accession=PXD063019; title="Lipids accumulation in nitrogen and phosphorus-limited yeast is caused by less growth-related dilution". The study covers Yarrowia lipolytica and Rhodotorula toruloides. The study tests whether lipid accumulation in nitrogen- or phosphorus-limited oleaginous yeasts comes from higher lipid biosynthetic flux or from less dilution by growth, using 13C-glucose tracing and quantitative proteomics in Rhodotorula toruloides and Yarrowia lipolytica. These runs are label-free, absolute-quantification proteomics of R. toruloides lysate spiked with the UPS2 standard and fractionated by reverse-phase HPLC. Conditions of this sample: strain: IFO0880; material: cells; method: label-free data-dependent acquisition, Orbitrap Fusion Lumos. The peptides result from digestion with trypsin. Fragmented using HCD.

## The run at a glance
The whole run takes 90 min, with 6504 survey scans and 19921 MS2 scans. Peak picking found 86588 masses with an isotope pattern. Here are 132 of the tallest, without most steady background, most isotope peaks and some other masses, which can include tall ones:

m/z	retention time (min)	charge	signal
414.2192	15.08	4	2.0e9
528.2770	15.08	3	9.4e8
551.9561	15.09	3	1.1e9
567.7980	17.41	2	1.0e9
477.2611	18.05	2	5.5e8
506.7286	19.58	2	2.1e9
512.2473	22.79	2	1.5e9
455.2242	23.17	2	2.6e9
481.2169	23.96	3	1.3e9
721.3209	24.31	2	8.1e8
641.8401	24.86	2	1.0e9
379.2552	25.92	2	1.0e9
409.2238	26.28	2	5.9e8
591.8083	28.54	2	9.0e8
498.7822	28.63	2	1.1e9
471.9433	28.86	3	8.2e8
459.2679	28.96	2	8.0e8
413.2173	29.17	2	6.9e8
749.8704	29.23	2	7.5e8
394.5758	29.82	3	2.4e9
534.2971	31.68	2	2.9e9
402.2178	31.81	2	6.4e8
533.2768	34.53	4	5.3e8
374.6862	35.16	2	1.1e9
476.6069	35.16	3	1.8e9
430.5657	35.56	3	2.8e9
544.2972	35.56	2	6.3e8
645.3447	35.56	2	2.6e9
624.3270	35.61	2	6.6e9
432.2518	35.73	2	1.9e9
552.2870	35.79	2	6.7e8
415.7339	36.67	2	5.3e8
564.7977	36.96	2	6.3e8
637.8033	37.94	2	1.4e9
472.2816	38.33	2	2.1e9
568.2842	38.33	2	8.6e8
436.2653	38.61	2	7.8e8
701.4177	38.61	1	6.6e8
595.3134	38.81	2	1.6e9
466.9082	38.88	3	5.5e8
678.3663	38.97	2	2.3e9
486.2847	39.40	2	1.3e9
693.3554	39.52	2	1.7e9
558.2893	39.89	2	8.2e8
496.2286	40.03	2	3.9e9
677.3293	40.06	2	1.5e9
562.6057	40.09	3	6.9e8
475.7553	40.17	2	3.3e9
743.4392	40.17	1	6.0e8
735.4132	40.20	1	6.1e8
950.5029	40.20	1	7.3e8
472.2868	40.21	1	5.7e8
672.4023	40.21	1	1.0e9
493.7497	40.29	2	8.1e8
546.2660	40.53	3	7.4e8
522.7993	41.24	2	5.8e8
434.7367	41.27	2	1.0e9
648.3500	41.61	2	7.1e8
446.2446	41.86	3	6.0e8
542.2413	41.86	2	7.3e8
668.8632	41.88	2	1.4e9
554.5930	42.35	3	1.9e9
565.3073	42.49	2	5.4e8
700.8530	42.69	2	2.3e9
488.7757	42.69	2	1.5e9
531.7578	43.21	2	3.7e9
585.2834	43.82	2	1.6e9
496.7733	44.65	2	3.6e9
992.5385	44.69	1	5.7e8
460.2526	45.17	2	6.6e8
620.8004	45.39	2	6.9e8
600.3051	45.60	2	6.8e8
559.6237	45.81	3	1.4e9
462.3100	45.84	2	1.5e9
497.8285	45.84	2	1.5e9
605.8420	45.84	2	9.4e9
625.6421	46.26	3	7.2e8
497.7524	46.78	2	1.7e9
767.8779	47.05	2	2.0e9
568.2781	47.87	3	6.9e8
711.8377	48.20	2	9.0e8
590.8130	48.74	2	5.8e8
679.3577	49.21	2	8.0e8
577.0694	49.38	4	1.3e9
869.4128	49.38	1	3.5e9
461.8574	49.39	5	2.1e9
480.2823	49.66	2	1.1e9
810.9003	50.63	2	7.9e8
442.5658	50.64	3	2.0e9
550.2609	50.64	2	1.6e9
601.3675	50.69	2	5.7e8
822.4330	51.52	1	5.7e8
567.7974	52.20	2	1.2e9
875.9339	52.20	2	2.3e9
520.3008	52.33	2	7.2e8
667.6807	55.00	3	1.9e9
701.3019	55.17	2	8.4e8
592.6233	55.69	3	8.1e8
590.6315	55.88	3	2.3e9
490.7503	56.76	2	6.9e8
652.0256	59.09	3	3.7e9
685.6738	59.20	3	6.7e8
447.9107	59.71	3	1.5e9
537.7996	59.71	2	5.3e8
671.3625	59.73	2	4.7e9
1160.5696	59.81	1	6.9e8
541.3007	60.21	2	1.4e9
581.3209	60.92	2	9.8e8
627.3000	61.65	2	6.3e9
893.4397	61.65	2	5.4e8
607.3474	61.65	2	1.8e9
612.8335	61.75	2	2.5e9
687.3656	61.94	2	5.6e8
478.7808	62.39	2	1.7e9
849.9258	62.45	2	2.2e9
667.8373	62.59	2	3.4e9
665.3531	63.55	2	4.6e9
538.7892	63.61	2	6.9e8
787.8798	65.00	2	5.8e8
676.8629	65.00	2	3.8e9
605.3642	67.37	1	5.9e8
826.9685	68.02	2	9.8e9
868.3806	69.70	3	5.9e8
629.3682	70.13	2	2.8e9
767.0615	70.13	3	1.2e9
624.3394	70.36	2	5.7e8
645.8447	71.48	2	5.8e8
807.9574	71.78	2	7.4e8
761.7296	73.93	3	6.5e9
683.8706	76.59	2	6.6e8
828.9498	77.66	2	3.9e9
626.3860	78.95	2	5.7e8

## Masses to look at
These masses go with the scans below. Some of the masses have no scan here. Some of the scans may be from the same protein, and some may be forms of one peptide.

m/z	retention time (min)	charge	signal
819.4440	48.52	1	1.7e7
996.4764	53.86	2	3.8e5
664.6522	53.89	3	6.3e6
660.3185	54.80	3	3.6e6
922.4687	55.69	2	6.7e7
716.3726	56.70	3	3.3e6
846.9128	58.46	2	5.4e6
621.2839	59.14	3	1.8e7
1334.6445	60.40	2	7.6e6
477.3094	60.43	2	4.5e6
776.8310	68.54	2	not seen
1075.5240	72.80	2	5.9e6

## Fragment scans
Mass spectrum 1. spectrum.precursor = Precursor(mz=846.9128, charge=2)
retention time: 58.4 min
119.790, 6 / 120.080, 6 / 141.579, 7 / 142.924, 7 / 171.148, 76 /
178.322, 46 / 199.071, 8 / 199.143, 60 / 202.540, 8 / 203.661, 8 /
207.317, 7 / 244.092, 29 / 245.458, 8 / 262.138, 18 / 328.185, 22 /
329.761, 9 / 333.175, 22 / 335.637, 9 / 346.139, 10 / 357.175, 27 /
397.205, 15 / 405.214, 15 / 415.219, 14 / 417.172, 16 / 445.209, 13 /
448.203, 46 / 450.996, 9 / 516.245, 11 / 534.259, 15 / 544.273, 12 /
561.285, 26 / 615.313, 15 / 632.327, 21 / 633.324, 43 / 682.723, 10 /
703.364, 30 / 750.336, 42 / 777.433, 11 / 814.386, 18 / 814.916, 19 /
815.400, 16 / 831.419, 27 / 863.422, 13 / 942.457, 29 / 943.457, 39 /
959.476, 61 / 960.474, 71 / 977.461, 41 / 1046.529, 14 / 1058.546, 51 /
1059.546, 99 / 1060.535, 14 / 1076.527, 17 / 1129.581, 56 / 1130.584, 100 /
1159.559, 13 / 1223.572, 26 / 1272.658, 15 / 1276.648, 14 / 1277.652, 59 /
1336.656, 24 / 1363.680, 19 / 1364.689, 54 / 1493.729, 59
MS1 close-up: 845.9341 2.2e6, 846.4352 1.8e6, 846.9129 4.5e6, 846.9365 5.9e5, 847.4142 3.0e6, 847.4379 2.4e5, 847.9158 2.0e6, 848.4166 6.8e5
Best match: NEILM[+15.9949]VNIGSTSEGGR
Estimated confidence: 0.90
Protein: Eukaryotic translation initiation factor 2 subunit gamma (FGENESH: predicted gene_11.65, A0A061B552)
Annotated peaks: b2 244.092 | b3 357.175 | y8 750.336 | p-CH4SO²⁺ 814.916 | y9 863.422 | y10 977.461 | y11 1076.527 | y12-CH4SO 1159.559 | y12 1223.572 | y13-CH4SO 1272.658 | y13 1336.656

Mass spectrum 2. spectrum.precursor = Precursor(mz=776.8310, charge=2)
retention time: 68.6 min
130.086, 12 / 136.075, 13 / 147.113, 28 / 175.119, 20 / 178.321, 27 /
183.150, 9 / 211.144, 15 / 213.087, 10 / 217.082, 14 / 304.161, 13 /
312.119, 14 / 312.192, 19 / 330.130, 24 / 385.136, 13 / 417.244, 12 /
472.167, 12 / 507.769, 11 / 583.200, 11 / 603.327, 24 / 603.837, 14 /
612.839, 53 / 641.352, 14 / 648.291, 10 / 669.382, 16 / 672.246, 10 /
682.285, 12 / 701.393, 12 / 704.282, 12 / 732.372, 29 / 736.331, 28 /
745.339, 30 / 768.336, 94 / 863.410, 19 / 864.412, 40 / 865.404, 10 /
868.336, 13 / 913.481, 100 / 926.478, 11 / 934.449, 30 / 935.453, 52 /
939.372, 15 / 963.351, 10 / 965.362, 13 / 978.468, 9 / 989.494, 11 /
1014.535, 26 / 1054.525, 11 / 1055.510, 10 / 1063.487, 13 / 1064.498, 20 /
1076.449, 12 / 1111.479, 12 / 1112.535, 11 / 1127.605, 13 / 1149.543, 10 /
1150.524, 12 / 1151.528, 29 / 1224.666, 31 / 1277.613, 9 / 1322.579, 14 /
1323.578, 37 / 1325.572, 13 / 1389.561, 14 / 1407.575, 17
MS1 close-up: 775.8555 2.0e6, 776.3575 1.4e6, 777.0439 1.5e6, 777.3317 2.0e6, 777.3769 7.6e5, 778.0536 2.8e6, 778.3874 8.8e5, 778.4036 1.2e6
Best match: ETGDSEAMEWLER
Estimated confidence: 0.99
Protein: Creatinase/aminopeptidase (AAT19DRAFT_9594, A0A2T0A2N5)
Annotated peaks: y1 175.119 | b2-H2O 213.087 | y2 304.161 | b4-H2O 385.136 | y3 417.244 | b5-H2O 472.167 | y4 603.327 | b7-H2O 672.246 | y5 732.372 | y6 863.410 | y7 934.449 | y8 1063.487 | y9 1150.524 | y11 1322.579

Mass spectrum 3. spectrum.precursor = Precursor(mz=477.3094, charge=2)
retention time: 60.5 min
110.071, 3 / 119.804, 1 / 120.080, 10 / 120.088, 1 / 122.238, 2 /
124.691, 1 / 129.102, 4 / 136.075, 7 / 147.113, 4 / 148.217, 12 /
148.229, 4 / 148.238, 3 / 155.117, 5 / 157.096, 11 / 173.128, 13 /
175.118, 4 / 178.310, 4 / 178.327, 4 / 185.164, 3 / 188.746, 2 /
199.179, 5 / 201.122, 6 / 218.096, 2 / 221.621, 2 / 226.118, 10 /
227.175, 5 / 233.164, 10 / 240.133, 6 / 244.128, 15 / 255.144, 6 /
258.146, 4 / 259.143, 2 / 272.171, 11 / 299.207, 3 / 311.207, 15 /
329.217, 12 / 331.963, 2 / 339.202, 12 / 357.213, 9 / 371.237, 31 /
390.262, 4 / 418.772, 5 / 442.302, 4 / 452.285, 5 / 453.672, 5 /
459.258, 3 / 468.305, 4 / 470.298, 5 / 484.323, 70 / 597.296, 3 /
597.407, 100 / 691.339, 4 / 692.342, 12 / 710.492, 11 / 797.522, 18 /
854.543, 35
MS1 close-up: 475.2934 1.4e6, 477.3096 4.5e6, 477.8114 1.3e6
Best match: VGSILIVPR
Estimated confidence: 0.99
Protein: BY PROTMAP: gi|472586425|gb|EMS23953.1| 3-(3-hydroxy-phenyl)propionate hydroxylase [Rhodosporidium toruloides NP11] gi|647397487|emb|CDR40521.1| RHTO0S05e04500g1_1 [Rhodosporidium toruloides] (FGENESH: predicted gene_6.357, A0A0K3CCU3)
Annotated peaks: a2 129.102 | b2 157.096 | int SI-CO 173.128 | y1 175.118 | int IL-CO 199.179 | int SI 201.122 | b3-H2O 226.118 | int IL 227.175 | int GSI-H2O 240.133 | b3 244.128 | y2-NH3 255.144 | int GSI 258.146 | y2 272.171 | y5²⁺ 299.207 | a4 329.217 | b4-H2O 339.202 | b4 357.213 | y3 371.237 | y7-H2O²⁺ 390.262 | y8-H2O²⁺ 418.772 | a5 442.302 | b5-H2O 452.285 | p-H2O²⁺ 468.305 | b5 470.298 | y4 484.323 | y5 597.407 | y6 710.492 | y7 797.522 | y8 854.543

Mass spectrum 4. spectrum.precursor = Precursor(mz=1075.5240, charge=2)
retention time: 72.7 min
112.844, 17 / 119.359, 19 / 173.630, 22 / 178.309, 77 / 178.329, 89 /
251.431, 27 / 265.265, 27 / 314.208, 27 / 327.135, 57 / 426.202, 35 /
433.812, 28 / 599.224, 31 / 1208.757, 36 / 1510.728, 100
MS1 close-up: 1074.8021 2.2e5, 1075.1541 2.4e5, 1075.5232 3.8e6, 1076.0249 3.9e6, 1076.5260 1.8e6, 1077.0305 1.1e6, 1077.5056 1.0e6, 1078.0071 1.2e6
Best match: YYVLTPGSALTYYDAPGGNK
Estimated confidence: 0.60
Protein: BY PROTMAP: gi|647401296|emb|CDR47433.1| RHTO0S14e03642g1_1 [Rhodosporidium toruloides] (FGENESH: predicted gene_2.649, A0A0K3C7E0), if the peptide is right
Annotated peaks: int VLT 314.208 | b2 327.135 | b3 426.202 | y15 1510.728

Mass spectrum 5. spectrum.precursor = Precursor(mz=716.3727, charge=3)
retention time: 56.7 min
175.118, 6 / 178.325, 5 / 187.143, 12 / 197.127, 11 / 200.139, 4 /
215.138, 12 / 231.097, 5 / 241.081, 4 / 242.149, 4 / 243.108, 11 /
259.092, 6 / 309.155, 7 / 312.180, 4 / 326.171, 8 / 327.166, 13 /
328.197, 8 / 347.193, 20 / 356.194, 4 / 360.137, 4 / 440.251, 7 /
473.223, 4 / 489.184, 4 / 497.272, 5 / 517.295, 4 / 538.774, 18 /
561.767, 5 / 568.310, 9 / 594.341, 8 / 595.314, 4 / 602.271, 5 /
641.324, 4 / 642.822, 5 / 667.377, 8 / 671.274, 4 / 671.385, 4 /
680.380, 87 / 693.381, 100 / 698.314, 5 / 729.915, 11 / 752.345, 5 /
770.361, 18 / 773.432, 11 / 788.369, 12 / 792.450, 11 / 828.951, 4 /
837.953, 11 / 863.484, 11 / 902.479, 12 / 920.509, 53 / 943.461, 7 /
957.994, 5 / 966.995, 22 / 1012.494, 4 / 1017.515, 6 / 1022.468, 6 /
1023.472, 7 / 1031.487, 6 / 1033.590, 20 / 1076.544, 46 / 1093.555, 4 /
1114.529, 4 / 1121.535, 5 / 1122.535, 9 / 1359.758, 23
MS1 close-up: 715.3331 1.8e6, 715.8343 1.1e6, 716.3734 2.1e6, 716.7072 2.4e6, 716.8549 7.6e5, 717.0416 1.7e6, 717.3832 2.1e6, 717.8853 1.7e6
Best match: LTEEESVPTQLGAVPNGLHR
Estimated confidence: 0.99
Protein: BY PROTMAP: gi|472586425|gb|EMS23953.1| 3-(3-hydroxy-phenyl)propionate hydroxylase [Rhodosporidium toruloides NP11] gi|647397487|emb|CDR40521.1| RHTO0S05e04500g1_1 [Rhodosporidium toruloides] (FGENESH: predicted gene_6.357, A0A0K3CCU3)
Annotated peaks: y1 175.118 | a2 187.143 | b2-H2O 197.127 | b2 215.138 | int TE 231.097 | int EE-H2O 241.081 | int QL 242.149 | int EE 259.092 | int PTQ-H2O 309.155 | y2 312.180 | b3-H2O 326.171 | int PTQ 327.166 | y6²⁺ 347.193 | int PTQL 440.251 | b4 473.223 | int TEEE 489.184 | int PTQLG 497.272 | y10²⁺ 517.295 | int PTQLGA 568.310 | b5 602.271 | y13-H2O²⁺ 671.385 | y13²⁺ 680.380 | y6 693.381 | y14²⁺ 729.915 | b7-H2O 770.361 | y15²⁺ 773.432 | b7 788.369 | y7 792.450 | y16-H2O²⁺ 828.951 | y16²⁺ 837.953 | y8 863.484 | y17²⁺ 902.479 | y9 920.509 | y18-H2O²⁺ 957.994 | y18²⁺ 966.995 | y19²⁺ 1017.515 | y10 1033.590 | b10 1114.529 | y13 1359.758

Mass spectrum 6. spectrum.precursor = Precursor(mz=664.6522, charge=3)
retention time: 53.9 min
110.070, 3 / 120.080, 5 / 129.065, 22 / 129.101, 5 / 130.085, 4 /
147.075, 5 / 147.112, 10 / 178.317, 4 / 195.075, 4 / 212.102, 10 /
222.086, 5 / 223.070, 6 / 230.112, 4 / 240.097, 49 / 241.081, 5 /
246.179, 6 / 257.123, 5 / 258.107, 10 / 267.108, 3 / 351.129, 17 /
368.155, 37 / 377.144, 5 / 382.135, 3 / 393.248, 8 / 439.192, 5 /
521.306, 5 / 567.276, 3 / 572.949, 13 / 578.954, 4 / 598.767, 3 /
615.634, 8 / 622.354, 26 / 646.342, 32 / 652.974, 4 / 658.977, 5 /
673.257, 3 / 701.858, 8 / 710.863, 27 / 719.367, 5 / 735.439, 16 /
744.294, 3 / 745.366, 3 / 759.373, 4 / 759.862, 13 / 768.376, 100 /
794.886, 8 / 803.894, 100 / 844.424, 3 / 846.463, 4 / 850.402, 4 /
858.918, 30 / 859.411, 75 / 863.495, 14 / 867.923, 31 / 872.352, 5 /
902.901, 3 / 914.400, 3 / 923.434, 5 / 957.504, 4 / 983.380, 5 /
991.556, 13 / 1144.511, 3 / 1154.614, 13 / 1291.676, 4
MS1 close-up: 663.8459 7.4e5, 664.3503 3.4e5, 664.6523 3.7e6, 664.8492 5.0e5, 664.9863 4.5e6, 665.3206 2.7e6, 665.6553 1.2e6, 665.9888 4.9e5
Best match: EQQADEHYQQITQFVK
Estimated confidence: 0.99
Protein: Eukaryotic translation initiation factor 2 subunit gamma (FGENESH: predicted gene_11.65, A0A061B552)
Annotated peaks: immonium H 110.070 | immonium F 120.080 | y1-H2O 129.101 | y1-NH3 130.085 | y1 147.112 | a2 230.112 | b2-H2O 240.097 | b2-NH3 241.081 | y2 246.179 | int QQ 257.123 | b2 258.107 | int EH 267.108 | b3-H2O 368.155 | int DEH 382.135 | y3 393.248 | b4-H2O 439.192 | y4 521.306 | y14³⁺ 578.954 | y5 622.354 | y10²⁺ 646.342 | p-NH3³⁺ 658.977 | y11-H2O²⁺ 701.858 | y11²⁺ 710.863 | y6 735.439 | y12-H2O²⁺ 759.373 | y12-NH3²⁺ 759.862 | y12²⁺ 768.376 | y13-H2O²⁺ 794.886 | y13²⁺ 803.894 | y7-NH3 846.463 | y14-H2O²⁺ 858.918 | y14-NH3²⁺ 859.411 | y7 863.495 | y14²⁺ 867.923 | b8-H2O 983.380 | y8 991.556 | y9 1154.614 | y10 1291.676

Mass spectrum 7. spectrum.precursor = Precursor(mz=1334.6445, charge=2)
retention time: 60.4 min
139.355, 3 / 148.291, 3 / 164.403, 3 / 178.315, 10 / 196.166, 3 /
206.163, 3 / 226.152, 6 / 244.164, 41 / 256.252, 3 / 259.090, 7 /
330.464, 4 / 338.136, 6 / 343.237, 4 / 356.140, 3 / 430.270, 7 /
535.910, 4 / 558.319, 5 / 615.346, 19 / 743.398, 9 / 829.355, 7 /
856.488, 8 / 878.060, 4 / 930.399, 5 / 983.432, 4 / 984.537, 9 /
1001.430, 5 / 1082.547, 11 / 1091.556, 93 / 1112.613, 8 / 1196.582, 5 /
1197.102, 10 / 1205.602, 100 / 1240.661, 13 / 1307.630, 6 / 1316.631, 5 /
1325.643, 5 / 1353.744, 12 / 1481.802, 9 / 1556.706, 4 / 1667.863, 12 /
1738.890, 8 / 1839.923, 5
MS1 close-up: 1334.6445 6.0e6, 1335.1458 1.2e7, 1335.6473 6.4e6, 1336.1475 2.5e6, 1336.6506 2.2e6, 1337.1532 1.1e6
Best match: EEPMPTGSTAGEQLQQQLQGGASVPK
Estimated confidence: 0.99
Protein: BY PROTMAP: gi|647401296|emb|CDR47433.1| RHTO0S14e03642g1_1 [Rhodosporidium toruloides] (FGENESH: predicted gene_2.649, A0A0K3C7E0)
Annotated peaks: y2-H2O 226.152 | y2 244.164 | b2 259.090 | b3-H2O 338.136 | y3 343.237 | b3 356.140 | y4 430.270 | y6 558.319 | y7 615.346 | y8 743.398 | b8 829.355 | y9 856.488 | b9 930.399 | b10-H2O 983.432 | y10 984.537 | b10 1001.430 | y22-H2O²⁺ 1082.547 | y22²⁺ 1091.556 | y11 1112.613 | y24-H2O²⁺ 1196.582 | y24-NH3²⁺ 1197.102 | y24²⁺ 1205.602 | y12 1240.661 | p-H2O²⁺ 1325.643 | y13 1353.744 | y14 1481.802 | b15 1556.706 | y16 1667.863 | y17 1738.890 | y18 1839.923

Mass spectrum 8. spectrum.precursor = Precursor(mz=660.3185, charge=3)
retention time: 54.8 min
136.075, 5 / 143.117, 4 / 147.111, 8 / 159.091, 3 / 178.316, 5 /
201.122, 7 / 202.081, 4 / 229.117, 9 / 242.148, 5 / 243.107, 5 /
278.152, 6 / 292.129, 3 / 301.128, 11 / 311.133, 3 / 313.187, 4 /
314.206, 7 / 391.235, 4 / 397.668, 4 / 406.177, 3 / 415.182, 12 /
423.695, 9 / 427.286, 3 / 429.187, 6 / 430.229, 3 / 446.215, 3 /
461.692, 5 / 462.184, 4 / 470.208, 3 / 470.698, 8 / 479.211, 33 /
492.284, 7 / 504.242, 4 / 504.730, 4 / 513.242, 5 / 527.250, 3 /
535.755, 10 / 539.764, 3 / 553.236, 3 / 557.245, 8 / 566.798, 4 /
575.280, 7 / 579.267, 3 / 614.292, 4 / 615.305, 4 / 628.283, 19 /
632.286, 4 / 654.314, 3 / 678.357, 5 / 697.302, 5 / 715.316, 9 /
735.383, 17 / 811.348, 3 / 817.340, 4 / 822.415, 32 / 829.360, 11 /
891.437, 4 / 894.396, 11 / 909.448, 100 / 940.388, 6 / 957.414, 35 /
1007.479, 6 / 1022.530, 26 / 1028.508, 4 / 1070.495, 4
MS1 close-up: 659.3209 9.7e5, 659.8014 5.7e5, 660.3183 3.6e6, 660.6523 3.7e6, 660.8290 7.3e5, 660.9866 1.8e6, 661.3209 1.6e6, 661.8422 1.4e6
Best match: YHQQASNQLSSGWTLMK
Estimated confidence: 0.99
Protein: Creatinase/aminopeptidase (AAT19DRAFT_9594, A0A2T0A2N5)
Annotated peaks: immonium Y 136.075 | y1 147.111 | immonium W 159.091 | int LS 201.122 | int SN 202.081 | int QL 242.148 | int NQ 243.107 | y2 278.152 | b2 301.128 | y3 391.235 | b7-H2O²⁺ 406.177 | b7²⁺ 415.182 | b3 429.187 | b8-H2O²⁺ 470.208 | b8-NH3²⁺ 470.698 | b8²⁺ 479.211 | y4 492.284 | b9²⁺ 535.755 | b4 557.245 | y10-H2O²⁺ 566.798 | b10²⁺ 579.267 | b5 628.283 | p-H2O³⁺ 654.314 | y5 678.357 | b6-H2O 697.302 | b6 715.316 | y6 735.383 | b7-H2O 811.348 | y7 822.415 | b7 829.360 | y8-H2O 891.437 | y8 909.448 | b8-NH3 940.388 | b8 957.414 | y9 1022.530 | b9 1070.495

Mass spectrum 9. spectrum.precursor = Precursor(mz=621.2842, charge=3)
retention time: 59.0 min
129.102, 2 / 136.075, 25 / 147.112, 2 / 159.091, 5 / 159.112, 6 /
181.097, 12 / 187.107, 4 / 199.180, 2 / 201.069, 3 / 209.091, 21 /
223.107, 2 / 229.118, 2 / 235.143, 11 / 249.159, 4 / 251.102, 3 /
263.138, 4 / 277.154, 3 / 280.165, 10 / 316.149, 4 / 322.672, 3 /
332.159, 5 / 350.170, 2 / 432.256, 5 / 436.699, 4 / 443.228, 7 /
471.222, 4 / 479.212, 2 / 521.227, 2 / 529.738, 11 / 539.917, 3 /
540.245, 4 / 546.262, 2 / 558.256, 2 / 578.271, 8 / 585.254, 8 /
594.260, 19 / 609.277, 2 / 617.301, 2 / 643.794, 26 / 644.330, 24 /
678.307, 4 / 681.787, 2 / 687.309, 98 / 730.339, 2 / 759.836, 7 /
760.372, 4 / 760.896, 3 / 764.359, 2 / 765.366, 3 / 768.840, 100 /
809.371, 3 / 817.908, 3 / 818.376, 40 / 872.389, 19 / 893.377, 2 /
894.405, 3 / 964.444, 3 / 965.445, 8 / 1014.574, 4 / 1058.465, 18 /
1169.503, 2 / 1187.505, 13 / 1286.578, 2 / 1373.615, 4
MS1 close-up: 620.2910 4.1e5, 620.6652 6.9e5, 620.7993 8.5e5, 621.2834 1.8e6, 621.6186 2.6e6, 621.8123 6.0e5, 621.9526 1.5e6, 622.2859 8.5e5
Best match: EPVYSVEWC[+125.0477]PDREK
Estimated confidence: 0.99
Protein: Ribosome biogenesis protein ERB1 (ERB1, A0A511KB76)
Annotated peaks: y1-H2O 129.102 | immonium Y 136.075 | y1 147.112 | immonium W 159.091 | int SV-CO 159.112 | int SV 187.107 | b2-H2O 209.091 | int YS-CO 223.107 | int VE 229.118 | int VY-CO 235.143 | int YS 251.102 | int VY 263.138 | int SVE 316.149 | y5²⁺ 322.672 | int VYS-H2O 332.159 | int VYS 350.170 | y3 432.256 | y6²⁺ 436.699 | b4-H2O 471.222 | int YSVE 479.212 | y7-NH3²⁺ 521.227 | y7²⁺ 529.738 | b5-H2O 558.256 | y13³⁺ 578.271 | y8-H2O²⁺ 585.254 | y8²⁺ 594.260 | y9²⁺ 643.794 | y5 644.330 | y10-H2O²⁺ 678.307 | y10²⁺ 687.309 | y11-H2O²⁺ 759.836 | y11²⁺ 768.840 | y12-H2O²⁺ 809.371 | y12²⁺ 818.376 | y6 872.389 | y7 1058.465 | y8-H2O 1169.503 | y8 1187.505 | y9 1286.578 | y10 1373.615

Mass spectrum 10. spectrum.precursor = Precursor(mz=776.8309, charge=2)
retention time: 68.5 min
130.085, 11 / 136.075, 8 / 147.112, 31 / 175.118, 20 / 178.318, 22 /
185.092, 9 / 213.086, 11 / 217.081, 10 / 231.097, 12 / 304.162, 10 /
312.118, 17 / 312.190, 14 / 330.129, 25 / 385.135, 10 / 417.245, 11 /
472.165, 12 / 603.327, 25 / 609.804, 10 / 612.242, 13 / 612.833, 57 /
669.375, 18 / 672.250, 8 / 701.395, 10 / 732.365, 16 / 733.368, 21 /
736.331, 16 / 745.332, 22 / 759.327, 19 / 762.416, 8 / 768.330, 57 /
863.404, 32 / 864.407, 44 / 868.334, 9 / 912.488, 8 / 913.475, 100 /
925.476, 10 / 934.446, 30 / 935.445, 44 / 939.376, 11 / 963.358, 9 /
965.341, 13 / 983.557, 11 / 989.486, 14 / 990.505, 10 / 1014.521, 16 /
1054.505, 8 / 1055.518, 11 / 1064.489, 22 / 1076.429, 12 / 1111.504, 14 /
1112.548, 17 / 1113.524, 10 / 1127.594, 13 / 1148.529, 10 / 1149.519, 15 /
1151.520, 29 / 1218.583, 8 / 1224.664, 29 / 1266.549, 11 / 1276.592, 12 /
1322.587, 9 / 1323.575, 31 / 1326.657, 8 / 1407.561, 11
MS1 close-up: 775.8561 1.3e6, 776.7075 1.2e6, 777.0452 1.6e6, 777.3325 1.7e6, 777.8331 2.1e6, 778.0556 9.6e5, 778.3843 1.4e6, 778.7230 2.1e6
The same precursor as scan 2 and at about the same time. Shared peaks include that scan's y1, y2, y3, y4, y5, y6, y7 and y11.
Best match: ETGDSEAMEWLER
Estimated confidence: 0.99
Protein: Creatinase/aminopeptidase (AAT19DRAFT_9594, A0A2T0A2N5)
Annotated peaks: y1 175.118 | b2-H2O 213.086 | b2 231.097 | y2 304.162 | b4-H2O 385.135 | y3 417.245 | b5-H2O 472.165 | y4 603.327 | b7-H2O 672.250 | y5 732.365 | p-NH3²⁺ 768.330 | y6 863.404 | y7 934.446 | y11 1322.587

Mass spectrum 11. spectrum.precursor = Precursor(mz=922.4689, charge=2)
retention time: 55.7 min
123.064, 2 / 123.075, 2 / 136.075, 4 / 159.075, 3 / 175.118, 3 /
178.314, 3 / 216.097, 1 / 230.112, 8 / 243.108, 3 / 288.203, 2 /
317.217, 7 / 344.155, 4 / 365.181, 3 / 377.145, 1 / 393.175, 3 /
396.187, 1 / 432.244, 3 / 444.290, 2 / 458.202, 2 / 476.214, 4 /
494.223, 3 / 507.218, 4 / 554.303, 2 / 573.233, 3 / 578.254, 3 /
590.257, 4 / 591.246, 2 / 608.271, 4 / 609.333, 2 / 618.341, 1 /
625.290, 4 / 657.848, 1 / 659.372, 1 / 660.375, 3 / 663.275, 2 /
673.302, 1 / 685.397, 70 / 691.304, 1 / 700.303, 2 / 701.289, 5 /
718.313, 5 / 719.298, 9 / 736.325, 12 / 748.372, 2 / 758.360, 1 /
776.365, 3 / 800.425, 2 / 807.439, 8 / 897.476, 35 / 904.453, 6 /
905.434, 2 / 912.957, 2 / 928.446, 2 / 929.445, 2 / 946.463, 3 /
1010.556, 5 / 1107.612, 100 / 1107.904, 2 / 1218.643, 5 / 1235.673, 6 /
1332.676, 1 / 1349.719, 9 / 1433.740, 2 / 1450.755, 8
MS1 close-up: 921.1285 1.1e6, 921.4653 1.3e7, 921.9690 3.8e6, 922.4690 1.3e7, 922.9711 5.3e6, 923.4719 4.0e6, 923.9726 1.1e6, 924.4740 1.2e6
Best match: SAAYTNQPLPDPGSGVIR picked at isotope +1
Estimated confidence: 0.99
Protein: BY PROTMAP: gi|342321517|gb|EGU13450.1| Proteophosphoglycan ppg4 [Rhodotorula glutinis ATCC 204091] (FGENESH: predicted gene_8.334, A0A0K3CI22)
Annotated peaks: immonium Y 136.075 | b2 159.075 | y1 175.118 | int TN 216.097 | b3 230.112 | int NQ 243.108 | y2 288.203 | int TNQ 344.155 | a4 365.181 | b4 393.175 | y4 444.290 | b5-H2O 476.214 | b5 494.223 | int YTNQ 507.218 | y11²⁺ 554.303 | b6-H2O 590.257 | b6-NH3 591.246 | b6 608.271 | y12-H2O²⁺ 609.333 | y12²⁺ 618.341 | y7 685.397 | b7-H2O 718.313 | b7-NH3 719.298 | b7 736.325 | y8 800.425 | y9 897.476 | p-H2O²⁺ 912.957 | b9-H2O 928.446 | b9-NH3 929.445 | b9 946.463 | y10 1010.556 | y11 1107.612 | y12-NH3 1218.643 | y12 1235.673 | y13-NH3 1332.676 | y13 1349.719 | y14-NH3 1433.740 | y14 1450.755

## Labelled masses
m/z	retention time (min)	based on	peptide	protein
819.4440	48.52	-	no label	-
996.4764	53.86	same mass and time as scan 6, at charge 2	EQQADEHYQQITQFVK	Eukaryotic translation initiation factor 2 subunit gamma (A0A061B552)
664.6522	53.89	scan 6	EQQADEHYQQITQFVK	Eukaryotic translation initiation factor 2 subunit gamma (A0A061B552)
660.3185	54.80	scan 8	YHQQASNQLSSGWTLMK	Creatinase/aminopeptidase (A0A2T0A2N5)
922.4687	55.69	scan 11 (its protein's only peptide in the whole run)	SAAYTNQPLPDPGSGVIR picked at isotope +1	BY PROTMAP: gi|342321517|gb|EGU13450.1| Proteophosphoglycan ppg4 [Rhodotorula glutinis ATCC 204091] (A0A0K3CI22) (rests on one peptide)
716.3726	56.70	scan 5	LTEEESVPTQLGAVPNGLHR	BY PROTMAP: gi|472586425|gb|EMS23953.1| 3-(3-hydroxy-phenyl)propionate hydroxylase [Rhodosporidium toruloides NP11] gi|647397487|emb|CDR40521.1| RHTO0S05e04500g1_1 [Rhodosporidium toruloides] (A0A0K3CCU3)
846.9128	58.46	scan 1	NEILM[+15.9949]VNIGSTSEGGR	Eukaryotic translation initiation factor 2 subunit gamma (A0A061B552)
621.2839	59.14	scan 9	EPVYSVEWC[+125.0477]PDREK	ERB1
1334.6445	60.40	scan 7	EEPMPTGSTAGEQLQQQLQGGASVPK	BY PROTMAP: gi|647401296|emb|CDR47433.1| RHTO0S14e03642g1_1 [Rhodosporidium toruloides] (A0A0K3C7E0)
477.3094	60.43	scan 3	VGSILIVPR	BY PROTMAP: gi|472586425|gb|EMS23953.1| 3-(3-hydroxy-phenyl)propionate hydroxylase [Rhodosporidium toruloides NP11] gi|647397487|emb|CDR40521.1| RHTO0S05e04500g1_1 [Rhodosporidium toruloides] (A0A0K3CCU3)
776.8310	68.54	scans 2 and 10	ETGDSEAMEWLER	Creatinase/aminopeptidase (A0A2T0A2N5)
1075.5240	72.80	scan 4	YYVLTPGSALTYYDAPGGNK (uncertain)	BY PROTMAP: gi|647401296|emb|CDR47433.1| RHTO0S14e03642g1_1 [Rhodosporidium toruloides] (A0A0K3C7E0), if the peptide is right

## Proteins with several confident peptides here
- Scans 1 and 6: 2 peptides of Eukaryotic translation initiation factor 2 subunit gamma (FGENESH: predicted gene_11.65, A0A061B552). These scans cover residues 231-246 and 434-449 of its 503 residues.
- Scans 2, 8 and 10: 2 peptides of Creatinase/aminopeptidase (AAT19DRAFT_9594, A0A2T0A2N5). These scans cover residues 97-113 and 653-665 of its 673 residues.
- Scans 3 and 5: 2 peptides of BY PROTMAP: gi|472586425|gb|EMS23953.1| 3-(3-hydroxy-phenyl)propionate hydroxylase [Rhodosporidium toruloides NP11] gi|647397487|emb|CDR40521.1| RHTO0S05e04500g1_1 [Rhodosporidium toruloides] (FGENESH: predicted gene_6.357, A0A0K3CCU3). These scans cover residues 163-182 and 269-277 of its 649 residues.